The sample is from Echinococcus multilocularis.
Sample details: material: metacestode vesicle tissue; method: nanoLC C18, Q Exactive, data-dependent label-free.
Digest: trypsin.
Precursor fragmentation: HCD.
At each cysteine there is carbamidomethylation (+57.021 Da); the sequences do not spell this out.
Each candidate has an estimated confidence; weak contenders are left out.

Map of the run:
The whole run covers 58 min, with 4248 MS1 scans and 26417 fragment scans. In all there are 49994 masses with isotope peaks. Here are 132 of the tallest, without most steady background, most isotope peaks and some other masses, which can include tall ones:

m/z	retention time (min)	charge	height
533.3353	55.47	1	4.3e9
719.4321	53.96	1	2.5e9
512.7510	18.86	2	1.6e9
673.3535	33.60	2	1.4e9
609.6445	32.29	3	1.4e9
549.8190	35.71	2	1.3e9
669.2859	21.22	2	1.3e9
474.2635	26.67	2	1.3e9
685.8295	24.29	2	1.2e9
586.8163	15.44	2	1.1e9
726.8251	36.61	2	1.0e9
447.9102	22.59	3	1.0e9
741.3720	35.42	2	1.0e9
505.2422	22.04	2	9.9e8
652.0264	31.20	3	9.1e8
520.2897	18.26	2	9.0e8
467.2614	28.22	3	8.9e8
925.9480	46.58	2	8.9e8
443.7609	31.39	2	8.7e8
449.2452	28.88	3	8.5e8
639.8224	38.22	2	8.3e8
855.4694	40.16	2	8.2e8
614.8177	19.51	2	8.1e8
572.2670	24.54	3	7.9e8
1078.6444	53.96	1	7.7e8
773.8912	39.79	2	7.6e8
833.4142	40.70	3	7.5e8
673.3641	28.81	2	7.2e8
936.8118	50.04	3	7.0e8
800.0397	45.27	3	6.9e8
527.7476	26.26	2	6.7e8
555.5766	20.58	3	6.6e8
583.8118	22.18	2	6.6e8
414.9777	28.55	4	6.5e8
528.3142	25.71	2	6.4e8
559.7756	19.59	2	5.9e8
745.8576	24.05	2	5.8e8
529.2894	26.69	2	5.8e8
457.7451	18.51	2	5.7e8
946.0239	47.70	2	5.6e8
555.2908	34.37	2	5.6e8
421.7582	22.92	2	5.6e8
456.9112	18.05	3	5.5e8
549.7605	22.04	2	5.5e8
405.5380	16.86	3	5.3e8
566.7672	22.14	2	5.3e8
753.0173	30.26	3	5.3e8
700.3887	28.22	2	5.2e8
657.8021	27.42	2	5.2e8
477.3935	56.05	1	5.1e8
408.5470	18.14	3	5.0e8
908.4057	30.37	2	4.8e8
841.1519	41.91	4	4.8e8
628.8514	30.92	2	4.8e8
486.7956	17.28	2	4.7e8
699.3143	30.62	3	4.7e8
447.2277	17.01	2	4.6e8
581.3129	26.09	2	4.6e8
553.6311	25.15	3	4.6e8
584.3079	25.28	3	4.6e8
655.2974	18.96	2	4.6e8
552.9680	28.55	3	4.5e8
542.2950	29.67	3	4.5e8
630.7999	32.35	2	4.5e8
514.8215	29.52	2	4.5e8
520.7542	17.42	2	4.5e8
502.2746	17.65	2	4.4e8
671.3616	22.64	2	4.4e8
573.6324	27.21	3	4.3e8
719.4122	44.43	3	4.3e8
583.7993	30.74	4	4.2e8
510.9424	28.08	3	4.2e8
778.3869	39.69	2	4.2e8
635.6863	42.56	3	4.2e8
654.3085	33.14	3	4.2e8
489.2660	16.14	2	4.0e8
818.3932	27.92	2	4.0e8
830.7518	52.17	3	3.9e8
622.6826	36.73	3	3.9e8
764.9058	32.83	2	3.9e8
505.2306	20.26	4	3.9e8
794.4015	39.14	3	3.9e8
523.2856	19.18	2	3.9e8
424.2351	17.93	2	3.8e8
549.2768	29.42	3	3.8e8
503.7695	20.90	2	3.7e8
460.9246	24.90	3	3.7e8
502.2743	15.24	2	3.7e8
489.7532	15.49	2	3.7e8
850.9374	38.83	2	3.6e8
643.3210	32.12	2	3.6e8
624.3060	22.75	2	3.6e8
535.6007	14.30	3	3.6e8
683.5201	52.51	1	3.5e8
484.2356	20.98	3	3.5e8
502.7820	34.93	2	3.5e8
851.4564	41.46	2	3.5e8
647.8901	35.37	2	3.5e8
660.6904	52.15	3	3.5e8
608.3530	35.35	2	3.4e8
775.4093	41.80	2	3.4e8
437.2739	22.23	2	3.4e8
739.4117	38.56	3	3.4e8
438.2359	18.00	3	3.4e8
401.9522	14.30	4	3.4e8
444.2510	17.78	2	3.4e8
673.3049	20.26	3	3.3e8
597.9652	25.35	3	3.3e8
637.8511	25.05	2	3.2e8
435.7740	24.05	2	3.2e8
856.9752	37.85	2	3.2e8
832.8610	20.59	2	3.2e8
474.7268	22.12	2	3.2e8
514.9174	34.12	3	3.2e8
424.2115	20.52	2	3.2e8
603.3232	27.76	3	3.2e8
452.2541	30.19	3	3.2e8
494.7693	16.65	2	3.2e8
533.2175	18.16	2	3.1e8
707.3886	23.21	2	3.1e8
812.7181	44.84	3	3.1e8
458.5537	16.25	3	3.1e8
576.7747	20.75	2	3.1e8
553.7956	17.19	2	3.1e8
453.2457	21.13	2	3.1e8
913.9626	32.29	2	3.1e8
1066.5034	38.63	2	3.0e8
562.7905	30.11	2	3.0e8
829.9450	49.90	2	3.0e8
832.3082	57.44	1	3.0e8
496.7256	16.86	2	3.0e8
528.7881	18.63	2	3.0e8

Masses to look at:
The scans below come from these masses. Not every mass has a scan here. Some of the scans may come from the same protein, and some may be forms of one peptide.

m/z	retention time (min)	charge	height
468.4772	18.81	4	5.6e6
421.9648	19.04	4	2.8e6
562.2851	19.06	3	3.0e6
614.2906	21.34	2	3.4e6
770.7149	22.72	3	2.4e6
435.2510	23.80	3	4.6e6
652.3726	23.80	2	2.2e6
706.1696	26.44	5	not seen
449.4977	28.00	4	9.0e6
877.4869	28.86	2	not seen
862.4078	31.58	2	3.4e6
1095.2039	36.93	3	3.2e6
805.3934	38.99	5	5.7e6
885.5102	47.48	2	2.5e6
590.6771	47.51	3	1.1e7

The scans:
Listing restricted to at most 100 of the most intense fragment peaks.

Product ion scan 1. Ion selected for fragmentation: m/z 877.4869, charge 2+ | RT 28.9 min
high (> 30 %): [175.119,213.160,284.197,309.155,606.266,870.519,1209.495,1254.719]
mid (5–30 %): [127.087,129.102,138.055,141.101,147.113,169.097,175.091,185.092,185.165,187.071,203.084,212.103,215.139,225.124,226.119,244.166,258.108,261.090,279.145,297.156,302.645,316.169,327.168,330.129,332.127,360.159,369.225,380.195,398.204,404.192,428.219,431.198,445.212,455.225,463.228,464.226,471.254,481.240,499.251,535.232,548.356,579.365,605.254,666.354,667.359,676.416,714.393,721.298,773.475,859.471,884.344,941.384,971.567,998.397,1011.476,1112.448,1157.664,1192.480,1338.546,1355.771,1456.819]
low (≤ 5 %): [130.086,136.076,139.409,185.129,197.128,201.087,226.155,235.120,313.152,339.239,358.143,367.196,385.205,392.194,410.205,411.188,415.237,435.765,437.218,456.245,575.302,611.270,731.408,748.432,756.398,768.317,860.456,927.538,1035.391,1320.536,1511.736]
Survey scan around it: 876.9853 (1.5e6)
Interpretation: APQTTPSVTPPPPPPIR picked at isotope +1
Probability correct: 99%
Close rivals: none found
Explained peaks: [(141.101, "a2"), (169.097, "b2"), (175.119, "y1"), (279.145, "b3-H2O"), (297.156, "b3"), (309.155, "int(PQT-H2O)"), (327.168, "int(PQT)"), (380.195, "b4-H2O"), (398.204, "b4"), (435.765, "y8²⁺"), (471.254, "a5"), (481.240, "b5-H2O"), (499.251, "b5"), (579.365, "y5"), (676.416, "y6"), (773.475, "y7"), (870.519, "y8"), (971.567, "y9"), (1157.664, "y11"), (1254.719, "y12"), (1355.771, "y13"), (1456.819, "y14")]

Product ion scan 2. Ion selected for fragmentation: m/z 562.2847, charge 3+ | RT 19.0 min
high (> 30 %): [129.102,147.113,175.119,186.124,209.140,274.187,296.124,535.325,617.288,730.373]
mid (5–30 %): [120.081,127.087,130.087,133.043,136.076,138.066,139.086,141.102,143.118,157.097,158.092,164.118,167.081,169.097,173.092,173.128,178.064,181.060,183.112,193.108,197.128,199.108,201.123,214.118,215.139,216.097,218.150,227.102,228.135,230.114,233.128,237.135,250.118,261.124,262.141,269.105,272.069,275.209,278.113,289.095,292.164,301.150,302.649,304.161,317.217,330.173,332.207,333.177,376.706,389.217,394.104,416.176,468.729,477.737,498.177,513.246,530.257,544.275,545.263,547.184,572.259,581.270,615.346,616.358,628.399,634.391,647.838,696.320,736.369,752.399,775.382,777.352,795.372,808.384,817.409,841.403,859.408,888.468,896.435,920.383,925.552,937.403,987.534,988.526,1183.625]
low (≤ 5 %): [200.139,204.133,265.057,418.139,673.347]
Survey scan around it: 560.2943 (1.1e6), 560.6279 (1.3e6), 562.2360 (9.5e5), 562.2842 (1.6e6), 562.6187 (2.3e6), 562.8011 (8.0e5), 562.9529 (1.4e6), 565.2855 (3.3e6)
Interpretation: NVCQEEYKVPYKK
Probability correct: 99%
Close rivals: none found
Explained peaks: [(129.102, "y1-H2O"), (130.087, "y1-NH3"), (133.043, "C(cam) immonium"), (136.076, "Y immonium"), (147.113, "y1"), (186.124, "a2"), (214.118, "b2"), (275.209, "y2"), (389.217, "int(PYK)"), (418.139, "int(CQE)"), (535.325, "y4"), (547.184, "int(CQEE)"), (634.391, "y5"), (647.838, "y10-NH3²⁺"), (736.369, "y11²⁺"), (925.552, "y7"), (1183.625, "y9")]
Another precursor seems to contribute: HVLVDEDVAK, charge 2, m/z 562.80; its peaks: y2 218.150, b2 237.135, y3 317.217, y7 775.382, b7 808.384, y8 888.468, y9 987.534

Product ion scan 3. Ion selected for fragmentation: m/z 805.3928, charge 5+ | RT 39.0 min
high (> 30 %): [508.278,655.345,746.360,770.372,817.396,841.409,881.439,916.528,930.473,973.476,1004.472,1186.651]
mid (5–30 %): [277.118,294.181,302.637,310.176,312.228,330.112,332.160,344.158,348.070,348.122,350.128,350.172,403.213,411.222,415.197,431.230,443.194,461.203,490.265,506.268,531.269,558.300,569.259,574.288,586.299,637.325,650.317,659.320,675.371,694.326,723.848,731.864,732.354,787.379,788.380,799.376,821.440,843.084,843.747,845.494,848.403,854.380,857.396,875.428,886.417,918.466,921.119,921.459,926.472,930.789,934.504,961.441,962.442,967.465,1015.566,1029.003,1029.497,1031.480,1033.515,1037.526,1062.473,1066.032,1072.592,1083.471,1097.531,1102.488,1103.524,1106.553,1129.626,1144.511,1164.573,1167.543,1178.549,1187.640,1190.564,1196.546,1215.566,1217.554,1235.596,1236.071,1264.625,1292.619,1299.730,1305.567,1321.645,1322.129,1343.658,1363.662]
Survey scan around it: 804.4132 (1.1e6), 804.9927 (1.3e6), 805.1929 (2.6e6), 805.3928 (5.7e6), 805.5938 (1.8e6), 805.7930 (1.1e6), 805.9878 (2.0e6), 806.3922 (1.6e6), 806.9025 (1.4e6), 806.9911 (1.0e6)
Interpretation: VYSVHSNEDAIKHELITHGPVEADFEVYADFPTYK picked at isotope +2
Probability correct: 99%
Close rivals: none found
Explained peaks: [(277.118, "int(FE)"), (310.176, "y2"), (332.160, "b3-H2O"), (350.172, "b3"), (411.222, "y3"), (431.230, "b4-H2O"), (461.203, "int(DFPT)"), (490.265, "y4-H2O"), (508.278, "y4"), (558.300, "a5"), (586.299, "b5"), (637.325, "y5-H2O"), (655.345, "y5"), (731.864, "b13-H2O²⁺"), (732.354, "b13-NH3²⁺"), (770.372, "y6"), (787.379, "b7"), (788.380, "b7 iso1"), (841.409, "y7"), (843.084, "b23³⁺"), (881.439, "b24³⁺"), (918.466, "b16²⁺"), (973.476, "b26³⁺"), (1004.472, "y8"), (1029.003, "b18-NH3²⁺"), (1029.497, "b18-NH3²⁺ iso1"), (1037.526, "b18²⁺"), (1066.032, "b19²⁺"), (1102.488, "b10"), (1103.524, "y9"), (1215.566, "b11"), (1321.645, "b24²⁺"), (1343.658, "b12")]

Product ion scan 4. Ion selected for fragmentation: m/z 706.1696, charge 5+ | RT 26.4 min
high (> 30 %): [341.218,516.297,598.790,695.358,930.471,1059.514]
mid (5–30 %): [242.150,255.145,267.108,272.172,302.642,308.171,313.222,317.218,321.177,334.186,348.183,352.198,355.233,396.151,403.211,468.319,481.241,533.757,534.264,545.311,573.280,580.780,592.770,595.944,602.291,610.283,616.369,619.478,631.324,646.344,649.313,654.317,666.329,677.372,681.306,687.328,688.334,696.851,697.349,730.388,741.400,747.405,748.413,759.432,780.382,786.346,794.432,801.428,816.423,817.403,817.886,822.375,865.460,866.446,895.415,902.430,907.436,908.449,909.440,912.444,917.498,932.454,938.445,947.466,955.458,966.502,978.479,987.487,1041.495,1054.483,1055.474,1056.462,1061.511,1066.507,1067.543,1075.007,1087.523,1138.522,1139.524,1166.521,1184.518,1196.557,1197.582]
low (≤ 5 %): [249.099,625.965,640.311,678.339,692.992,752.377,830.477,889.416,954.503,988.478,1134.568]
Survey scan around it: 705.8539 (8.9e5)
Interpretation: LLVAAVPPSTPHSPHQPPSASGATSATTAVPSAQHR picked at isotope +1
Probability correct: 60%
Close rivals: none found
Explained peaks: [(348.183, "y6²⁺"), (468.319, "b5"), (678.339, "y6-NH3"), (695.358, "y6"), (794.432, "y7"), (865.460, "y8"), (947.466, "y20²⁺"), (966.502, "y9"), (1067.543, "y10")]

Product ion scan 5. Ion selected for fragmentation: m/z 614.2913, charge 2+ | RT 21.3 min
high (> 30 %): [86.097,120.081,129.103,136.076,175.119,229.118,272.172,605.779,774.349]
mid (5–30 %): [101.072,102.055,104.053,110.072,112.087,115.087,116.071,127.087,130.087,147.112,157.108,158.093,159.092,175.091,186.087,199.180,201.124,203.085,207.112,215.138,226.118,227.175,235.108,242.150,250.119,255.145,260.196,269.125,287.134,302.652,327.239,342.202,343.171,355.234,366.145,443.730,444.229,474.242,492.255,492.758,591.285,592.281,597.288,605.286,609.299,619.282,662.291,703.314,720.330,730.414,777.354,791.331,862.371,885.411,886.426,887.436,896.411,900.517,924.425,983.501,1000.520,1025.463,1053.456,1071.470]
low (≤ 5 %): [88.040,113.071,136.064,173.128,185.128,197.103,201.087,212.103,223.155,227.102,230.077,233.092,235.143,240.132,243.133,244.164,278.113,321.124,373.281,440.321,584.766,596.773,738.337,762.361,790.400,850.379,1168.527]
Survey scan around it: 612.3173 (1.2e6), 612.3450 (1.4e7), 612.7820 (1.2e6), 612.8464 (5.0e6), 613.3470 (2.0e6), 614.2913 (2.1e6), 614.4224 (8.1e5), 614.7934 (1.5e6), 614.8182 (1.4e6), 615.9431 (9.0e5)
Interpretation: RGEFETGFER
Probability correct: 99%
Close rivals: none found
Explained peaks: [(102.055, "E immonium"), (112.087, "R-NH3 immonium"), (120.081, "F immonium"), (157.108, "y1-H2O"), (158.093, "y1-NH3"), (175.119, "y1"), (197.103, "b2-NH3"), (287.134, "y2-NH3"), (343.171, "b3"), (591.285, "y5-H2O"), (592.281, "y5-NH3"), (605.286, "precursor-H2O²⁺"), (605.779, "precursor-NH3²⁺"), (609.299, "y5"), (619.282, "b5"), (703.314, "b6-NH3"), (720.330, "b6"), (738.337, "y6"), (777.354, "b7"), (885.411, "y7"), (924.425, "b8"), (1025.463, "a9"), (1053.456, "b9"), (1071.470, "y9")]
Another precursor seems to contribute: VEIIANDQGNR, charge 2, m/z 614.82; its peaks: b2 229.118, b3 342.202, y4 474.242, y7 774.349, y8 887.436, y9 1000.520

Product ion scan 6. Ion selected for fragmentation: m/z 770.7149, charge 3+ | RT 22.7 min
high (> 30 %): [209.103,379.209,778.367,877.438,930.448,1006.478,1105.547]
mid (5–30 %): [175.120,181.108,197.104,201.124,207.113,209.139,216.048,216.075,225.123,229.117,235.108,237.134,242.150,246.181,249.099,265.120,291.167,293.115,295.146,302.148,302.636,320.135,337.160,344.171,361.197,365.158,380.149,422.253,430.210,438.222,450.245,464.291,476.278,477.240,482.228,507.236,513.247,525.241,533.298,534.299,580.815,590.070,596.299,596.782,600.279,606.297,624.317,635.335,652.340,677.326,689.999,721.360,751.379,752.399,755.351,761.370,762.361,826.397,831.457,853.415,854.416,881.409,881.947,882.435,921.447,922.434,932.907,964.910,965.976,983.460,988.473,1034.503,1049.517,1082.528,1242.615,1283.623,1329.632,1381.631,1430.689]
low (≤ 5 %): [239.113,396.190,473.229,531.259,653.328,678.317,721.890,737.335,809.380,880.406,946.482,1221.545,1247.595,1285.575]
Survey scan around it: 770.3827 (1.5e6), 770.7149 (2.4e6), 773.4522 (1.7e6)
Interpretation: LQHAPGFQTSHVEVTAEGSTGR picked at isotope +1
Probability correct: 99%
Close rivals: none found
Explained peaks: [(175.120, "y1"), (181.108, "int(HA-CO)"), (201.124, "int(VT)"), (209.103, "int(HA)"), (209.139, "int(HV-CO)"), (225.123, "b2-NH3"), (229.117, "int(VE)"), (237.134, "int(HV)"), (242.150, "b2"), (302.148, "int(PGF)"), (337.160, "int(QHA)"), (361.197, "b3-H2O"), (379.209, "b3"), (422.253, "a4"), (430.210, "y9-H2O²⁺"), (450.245, "b4"), (477.240, "y5"), (531.259, "int(PGFQT)"), (652.340, "b12²⁺"), (677.326, "y7"), (689.999, "y20³⁺"), (751.379, "b7"), (778.367, "y8"), (853.415, "y16²⁺"), (877.438, "y9"), (921.447, "y18-H2O²⁺"), (930.448, "y18²⁺"), (965.976, "y19²⁺"), (988.473, "y10-H2O"), (1006.478, "y10"), (1034.503, "y20²⁺"), (1049.517, "b10-H2O"), (1105.547, "y11"), (1242.615, "y12"), (1329.632, "y13"), (1430.689, "y14")]

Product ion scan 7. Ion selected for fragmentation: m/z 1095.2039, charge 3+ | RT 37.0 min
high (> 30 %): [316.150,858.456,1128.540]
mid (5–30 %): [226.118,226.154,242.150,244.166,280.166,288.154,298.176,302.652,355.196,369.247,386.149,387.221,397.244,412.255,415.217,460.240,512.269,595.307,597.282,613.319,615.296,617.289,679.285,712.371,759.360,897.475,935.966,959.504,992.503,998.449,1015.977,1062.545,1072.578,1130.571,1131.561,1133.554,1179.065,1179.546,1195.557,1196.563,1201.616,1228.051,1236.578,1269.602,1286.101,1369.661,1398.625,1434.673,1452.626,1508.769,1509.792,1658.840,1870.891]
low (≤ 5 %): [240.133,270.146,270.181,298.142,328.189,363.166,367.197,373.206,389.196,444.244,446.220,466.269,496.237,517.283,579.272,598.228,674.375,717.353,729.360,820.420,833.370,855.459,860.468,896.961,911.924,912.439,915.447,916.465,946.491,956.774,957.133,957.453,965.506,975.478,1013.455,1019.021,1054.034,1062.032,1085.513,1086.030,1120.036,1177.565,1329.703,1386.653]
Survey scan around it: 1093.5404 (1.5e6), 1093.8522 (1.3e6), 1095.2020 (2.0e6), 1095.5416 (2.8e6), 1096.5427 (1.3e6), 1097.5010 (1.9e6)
Interpretation: SDLVPSLVDTPQCPDAEEKELTPSTLSEPK picked at isotope +1
Probability correct: 99%
Close rivals: none found
Explained peaks: [(226.118, "int(PQ)"), (226.154, "y2-H2O"), (244.166, "y2"), (280.166, "int(PSL-H2O)"), (288.154, "a3"), (298.142, "b3-H2O"), (298.176, "int(PSL)"), (316.150, "b3"), (355.196, "y3-H2O"), (373.206, "y3"), (386.149, "int(PQC)"), (387.221, "a4"), (397.244, "int(LVPS)"), (415.217, "b4"), (460.240, "y4"), (512.269, "b5"), (598.228, "int(PQCPD)"), (613.319, "int(PSLVDT)"), (615.296, "int(PSTLSE)"), (674.375, "y6"), (858.456, "y8"), (935.966, "y17²⁺"), (959.504, "y9"), (1015.977, "y18²⁺"), (1072.578, "y10"), (1120.036, "y20-NH3²⁺"), (1128.540, "y20²⁺"), (1179.065, "y21²⁺"), (1201.616, "y11"), (1228.051, "y22-NH3²⁺"), (1236.578, "y22²⁺"), (1286.101, "y23²⁺"), (1329.703, "y12"), (1434.673, "y26²⁺"), (1658.840, "y15"), (1870.891, "y17")]

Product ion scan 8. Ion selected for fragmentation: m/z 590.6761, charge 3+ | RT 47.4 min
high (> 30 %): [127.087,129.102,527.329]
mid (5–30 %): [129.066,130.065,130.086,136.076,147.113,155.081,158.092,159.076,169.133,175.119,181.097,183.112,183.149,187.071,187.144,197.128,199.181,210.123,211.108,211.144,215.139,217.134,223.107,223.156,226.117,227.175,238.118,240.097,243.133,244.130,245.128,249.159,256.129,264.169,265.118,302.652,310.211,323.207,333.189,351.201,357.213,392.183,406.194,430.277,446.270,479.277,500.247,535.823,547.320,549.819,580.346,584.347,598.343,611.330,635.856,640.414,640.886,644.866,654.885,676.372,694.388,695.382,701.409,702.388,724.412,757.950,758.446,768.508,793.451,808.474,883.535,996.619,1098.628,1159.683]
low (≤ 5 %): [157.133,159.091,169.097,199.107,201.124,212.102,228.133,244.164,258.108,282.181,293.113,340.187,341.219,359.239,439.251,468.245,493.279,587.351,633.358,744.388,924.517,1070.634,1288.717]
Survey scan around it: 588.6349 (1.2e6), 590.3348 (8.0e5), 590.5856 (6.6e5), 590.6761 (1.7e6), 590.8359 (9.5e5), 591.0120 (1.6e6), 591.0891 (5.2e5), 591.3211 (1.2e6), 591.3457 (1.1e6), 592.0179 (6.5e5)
Interpretation: GPTLLEYLDKLPALAR
Probability correct: 99%
Close rivals: none found
Explained peaks: [(127.087, "a2"), (136.076, "Y immonium"), (155.081, "b2"), (158.092, "y1-NH3"), (169.097, "int(PA)"), (175.119, "y1"), (181.097, "int(PT-H2O)"), (183.149, "int(LP-CO)"), (187.144, "int(TL-CO)"), (197.128, "int(TL-H2O)"), (199.107, "int(PT)"), (199.181, "int(LL-CO)"), (211.144, "int(LP)"), (215.139, "int(TL)"), (227.175, "int(LL)"), (228.133, "a3"), (238.118, "b3-H2O"), (243.133, "int(LE)"), (244.130, "int(DK)"), (256.129, "b3"), (264.169, "y5²⁺"), (265.118, "int(EY-CO)"), (282.181, "int(LPA)"), (293.113, "int(EY)"), (351.201, "b4-H2O"), (357.213, "int(LDK)"), (359.239, "y3"), (392.183, "int(YLD)"), (406.194, "int(LEY)"), (430.277, "y4"), (527.329, "y5"), (580.346, "y10²⁺"), (635.856, "y11-H2O²⁺"), (640.414, "y6"), (644.866, "y11²⁺"), (701.409, "y12²⁺"), (757.950, "y13²⁺"), (758.446, "y13²⁺ iso1"), (768.508, "y7"), (808.474, "y14²⁺"), (883.535, "y8"), (996.619, "y9"), (1159.683, "y10"), (1288.717, "y11")]

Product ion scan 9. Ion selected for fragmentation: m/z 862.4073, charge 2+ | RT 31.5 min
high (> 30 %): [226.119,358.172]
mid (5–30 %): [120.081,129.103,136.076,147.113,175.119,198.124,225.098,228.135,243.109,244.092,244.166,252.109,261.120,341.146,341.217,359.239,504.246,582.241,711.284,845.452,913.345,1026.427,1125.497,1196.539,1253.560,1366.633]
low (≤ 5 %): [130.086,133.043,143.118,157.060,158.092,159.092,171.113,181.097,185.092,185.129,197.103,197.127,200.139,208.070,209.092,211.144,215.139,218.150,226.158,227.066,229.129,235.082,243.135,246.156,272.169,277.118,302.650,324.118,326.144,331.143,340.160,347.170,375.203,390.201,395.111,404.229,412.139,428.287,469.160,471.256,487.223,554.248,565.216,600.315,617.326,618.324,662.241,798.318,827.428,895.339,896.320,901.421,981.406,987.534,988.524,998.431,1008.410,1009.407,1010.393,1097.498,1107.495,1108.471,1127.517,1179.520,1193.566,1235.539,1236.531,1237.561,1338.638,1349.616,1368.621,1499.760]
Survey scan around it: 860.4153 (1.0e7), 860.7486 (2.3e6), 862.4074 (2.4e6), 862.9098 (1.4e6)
Interpretation: NHCGIESDIVAGIPQN
Probability correct: 99%
Close rivals: none found
Explained peaks: [(133.043, "C(cam) immonium"), (143.118, "int(GI-CO)"), (171.113, "int(GI)"), (198.124, "int(PQ-CO)"), (211.144, "int(IP)"), (215.139, "int(IE-CO)"), (226.119, "int(PQ)"), (228.135, "int(VAG)"), (235.082, "b2-NH3"), (243.109, "y2-H2O"), (243.135, "int(IE)"), (244.092, "y2-NH3"), (252.109, "b2"), (261.120, "y2"), (331.143, "int(CGI)"), (340.160, "y3-H2O"), (341.146, "y3-NH3"), (341.217, "int(IVAG)"), (358.172, "y3"), (395.111, "b3-NH3"), (412.139, "b3"), (469.160, "b4"), (471.256, "y4"), (554.248, "b10-H2O²⁺"), (565.216, "b5-NH3"), (582.241, "b5"), (711.284, "b6"), (798.318, "b7"), (895.339, "b8-H2O"), (896.320, "b8-NH3"), (913.345, "b8"), (998.431, "a9"), (1008.410, "b9-H2O"), (1009.407, "b9-NH3"), (1026.427, "b9"), (1097.498, "a10"), (1107.495, "b10-H2O"), (1108.471, "b10-NH3"), (1125.497, "b10"), (1179.520, "b11-NH3"), (1196.539, "b11"), (1235.539, "b12-H2O"), (1236.531, "b12-NH3"), (1253.560, "b12"), (1338.638, "a13"), (1349.616, "b13-NH3"), (1366.633, "b13")]

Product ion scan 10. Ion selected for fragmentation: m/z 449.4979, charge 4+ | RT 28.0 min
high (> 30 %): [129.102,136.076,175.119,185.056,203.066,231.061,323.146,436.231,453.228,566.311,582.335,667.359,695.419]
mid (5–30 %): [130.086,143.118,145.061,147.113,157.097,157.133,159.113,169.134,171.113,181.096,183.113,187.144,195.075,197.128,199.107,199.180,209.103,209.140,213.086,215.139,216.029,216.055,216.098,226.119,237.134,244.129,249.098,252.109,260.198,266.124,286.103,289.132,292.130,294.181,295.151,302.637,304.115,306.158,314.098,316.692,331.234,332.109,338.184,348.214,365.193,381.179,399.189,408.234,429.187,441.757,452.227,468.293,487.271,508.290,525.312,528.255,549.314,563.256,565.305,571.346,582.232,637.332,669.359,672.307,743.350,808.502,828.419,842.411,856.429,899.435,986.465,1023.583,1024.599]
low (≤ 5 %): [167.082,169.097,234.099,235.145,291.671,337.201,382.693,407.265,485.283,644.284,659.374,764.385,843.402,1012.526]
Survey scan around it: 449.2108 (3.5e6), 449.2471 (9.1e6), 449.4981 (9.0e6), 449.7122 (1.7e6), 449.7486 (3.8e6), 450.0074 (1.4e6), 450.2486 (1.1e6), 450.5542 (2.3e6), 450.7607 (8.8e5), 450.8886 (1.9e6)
Interpretation: SGVYQHVSGALLGGHAIK picked at isotope +1
Probability correct: 99%
Close rivals: none found
Explained peaks: [(129.102, "y1-H2O"), (130.086, "y1-NH3"), (136.076, "Y immonium"), (145.061, "b2"), (147.113, "y1"), (216.098, "int(SGA)"), (226.119, "b3-H2O"), (244.129, "b3"), (252.109, "int(GGH)"), (260.198, "y2"), (266.124, "int(GHA)"), (291.671, "y6²⁺"), (323.146, "int(GGHA)"), (331.234, "y3"), (348.214, "y7²⁺"), (365.193, "int(QHV)"), (429.187, "int(YQH)"), (452.227, "int(QHVS)"), (468.293, "y4"), (508.290, "y5-NH3"), (525.312, "y5"), (528.255, "int(VYQH)"), (565.305, "y6-NH3"), (566.311, "y6-NH3 iso1"), (582.335, "y6"), (672.307, "b6"), (695.419, "y7"), (808.502, "y8"), (986.465, "b10")]

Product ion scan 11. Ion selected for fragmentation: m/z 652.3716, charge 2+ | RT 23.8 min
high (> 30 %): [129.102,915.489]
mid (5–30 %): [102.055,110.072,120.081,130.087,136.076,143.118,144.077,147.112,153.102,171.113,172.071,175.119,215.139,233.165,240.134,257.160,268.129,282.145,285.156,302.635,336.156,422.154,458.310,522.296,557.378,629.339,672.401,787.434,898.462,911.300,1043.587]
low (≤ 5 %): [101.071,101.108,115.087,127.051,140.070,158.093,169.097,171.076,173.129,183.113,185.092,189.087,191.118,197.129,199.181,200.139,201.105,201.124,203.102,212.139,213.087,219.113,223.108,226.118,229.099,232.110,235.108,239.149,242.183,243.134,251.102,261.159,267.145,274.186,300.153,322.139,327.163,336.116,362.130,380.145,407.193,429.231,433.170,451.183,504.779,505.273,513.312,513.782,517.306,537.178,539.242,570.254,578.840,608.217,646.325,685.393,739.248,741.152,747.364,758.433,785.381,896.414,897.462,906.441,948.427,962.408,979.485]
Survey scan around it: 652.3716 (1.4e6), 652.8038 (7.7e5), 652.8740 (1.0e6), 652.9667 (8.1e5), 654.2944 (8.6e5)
Interpretation: FIKQDDVAIVR
Probability correct: 99%
Close rivals: none found
Explained peaks: [(101.071, "Q immonium"), (101.108, "K immonium"), (120.081, "F immonium"), (158.093, "y1-NH3"), (175.119, "y1"), (233.165, "a2"), (257.160, "y2-NH3"), (261.159, "b2"), (274.186, "y2"), (458.310, "y4"), (513.782, "y9-NH3²⁺"), (517.306, "b4"), (522.296, "y9²⁺"), (557.378, "y5"), (578.840, "y10²⁺"), (672.401, "y6"), (747.364, "b6"), (787.434, "y7"), (898.462, "y8-NH3"), (915.489, "y8"), (1043.587, "y9")]

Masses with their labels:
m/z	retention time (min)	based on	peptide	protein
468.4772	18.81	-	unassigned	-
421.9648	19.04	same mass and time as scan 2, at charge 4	NVCQEEYKVPYKK	EmCBP1
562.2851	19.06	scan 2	NVCQEEYKVPYKK	EmCBP1
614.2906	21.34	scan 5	RGEFETGFER	G1 to s phase transition protein (A0A087VZA5)
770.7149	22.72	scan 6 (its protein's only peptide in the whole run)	LQHAPGFQTSHVEVTAEGSTGR picked at isotope +1	RhoGAP (A0A068YNS9) (rests on one peptide)
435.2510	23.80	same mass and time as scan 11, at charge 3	FIKQDDVAIVR	G1 to s phase transition protein (A0A087VZA5)
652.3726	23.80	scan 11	FIKQDDVAIVR	G1 to s phase transition protein (A0A087VZA5)
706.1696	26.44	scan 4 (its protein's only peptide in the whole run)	LLVAAVPPSTPHSPHQPPSASGATSATTAVPSAQHR picked at isotope +1 (uncertain)	RhoGAP (A0A068YNS9), if the peptide is right (rests on one peptide)
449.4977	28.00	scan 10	SGVYQHVSGALLGGHAIK picked at isotope +1	EmCBP1
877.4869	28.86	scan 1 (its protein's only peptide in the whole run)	APQTTPSVTPPPPPPIR picked at isotope +1	RhoGAP (A0A068YNS9) (rests on one peptide)
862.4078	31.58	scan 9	NHCGIESDIVAGIPQN	EmCBP1
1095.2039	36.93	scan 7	SDLVPSLVDTPQCPDAEEKELTPSTLSEPK picked at isotope +1	G1 to s phase transition protein (A0A087VZA5)
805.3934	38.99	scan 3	VYSVHSNEDAIKHELITHGPVEADFEVYADFPTYK picked at isotope +2	EmCBP1
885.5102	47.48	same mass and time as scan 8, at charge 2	GPTLLEYLDKLPALAR	G1 to s phase transition protein (A0A087VZA5)
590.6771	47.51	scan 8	GPTLLEYLDKLPALAR	G1 to s phase transition protein (A0A087VZA5)

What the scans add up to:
- Scans 1 and 6: 2 peptides of RhoGAP (EmuJ_001146600, A0A068YNS9). These scans cover residues 217-238 and 336-352 of its 733 residues. Scan 4 may belong here too.
- Scans 2, 3, 9 and 10: 4 peptides of Cathepsin B-like cysteine proteinase (EmCBP1, E9RH13). These scans cover residues 228-240, 248-300 and 336-351 of its 351 residues.
- Scans 5, 7, 8 and 11: 4 peptides of G1 to s phase transition protein (EmuJ_000136000, A0A087VZA5). These scans cover residues 62-91, 219-228, 295-310 and 460-470 of its 515 residues.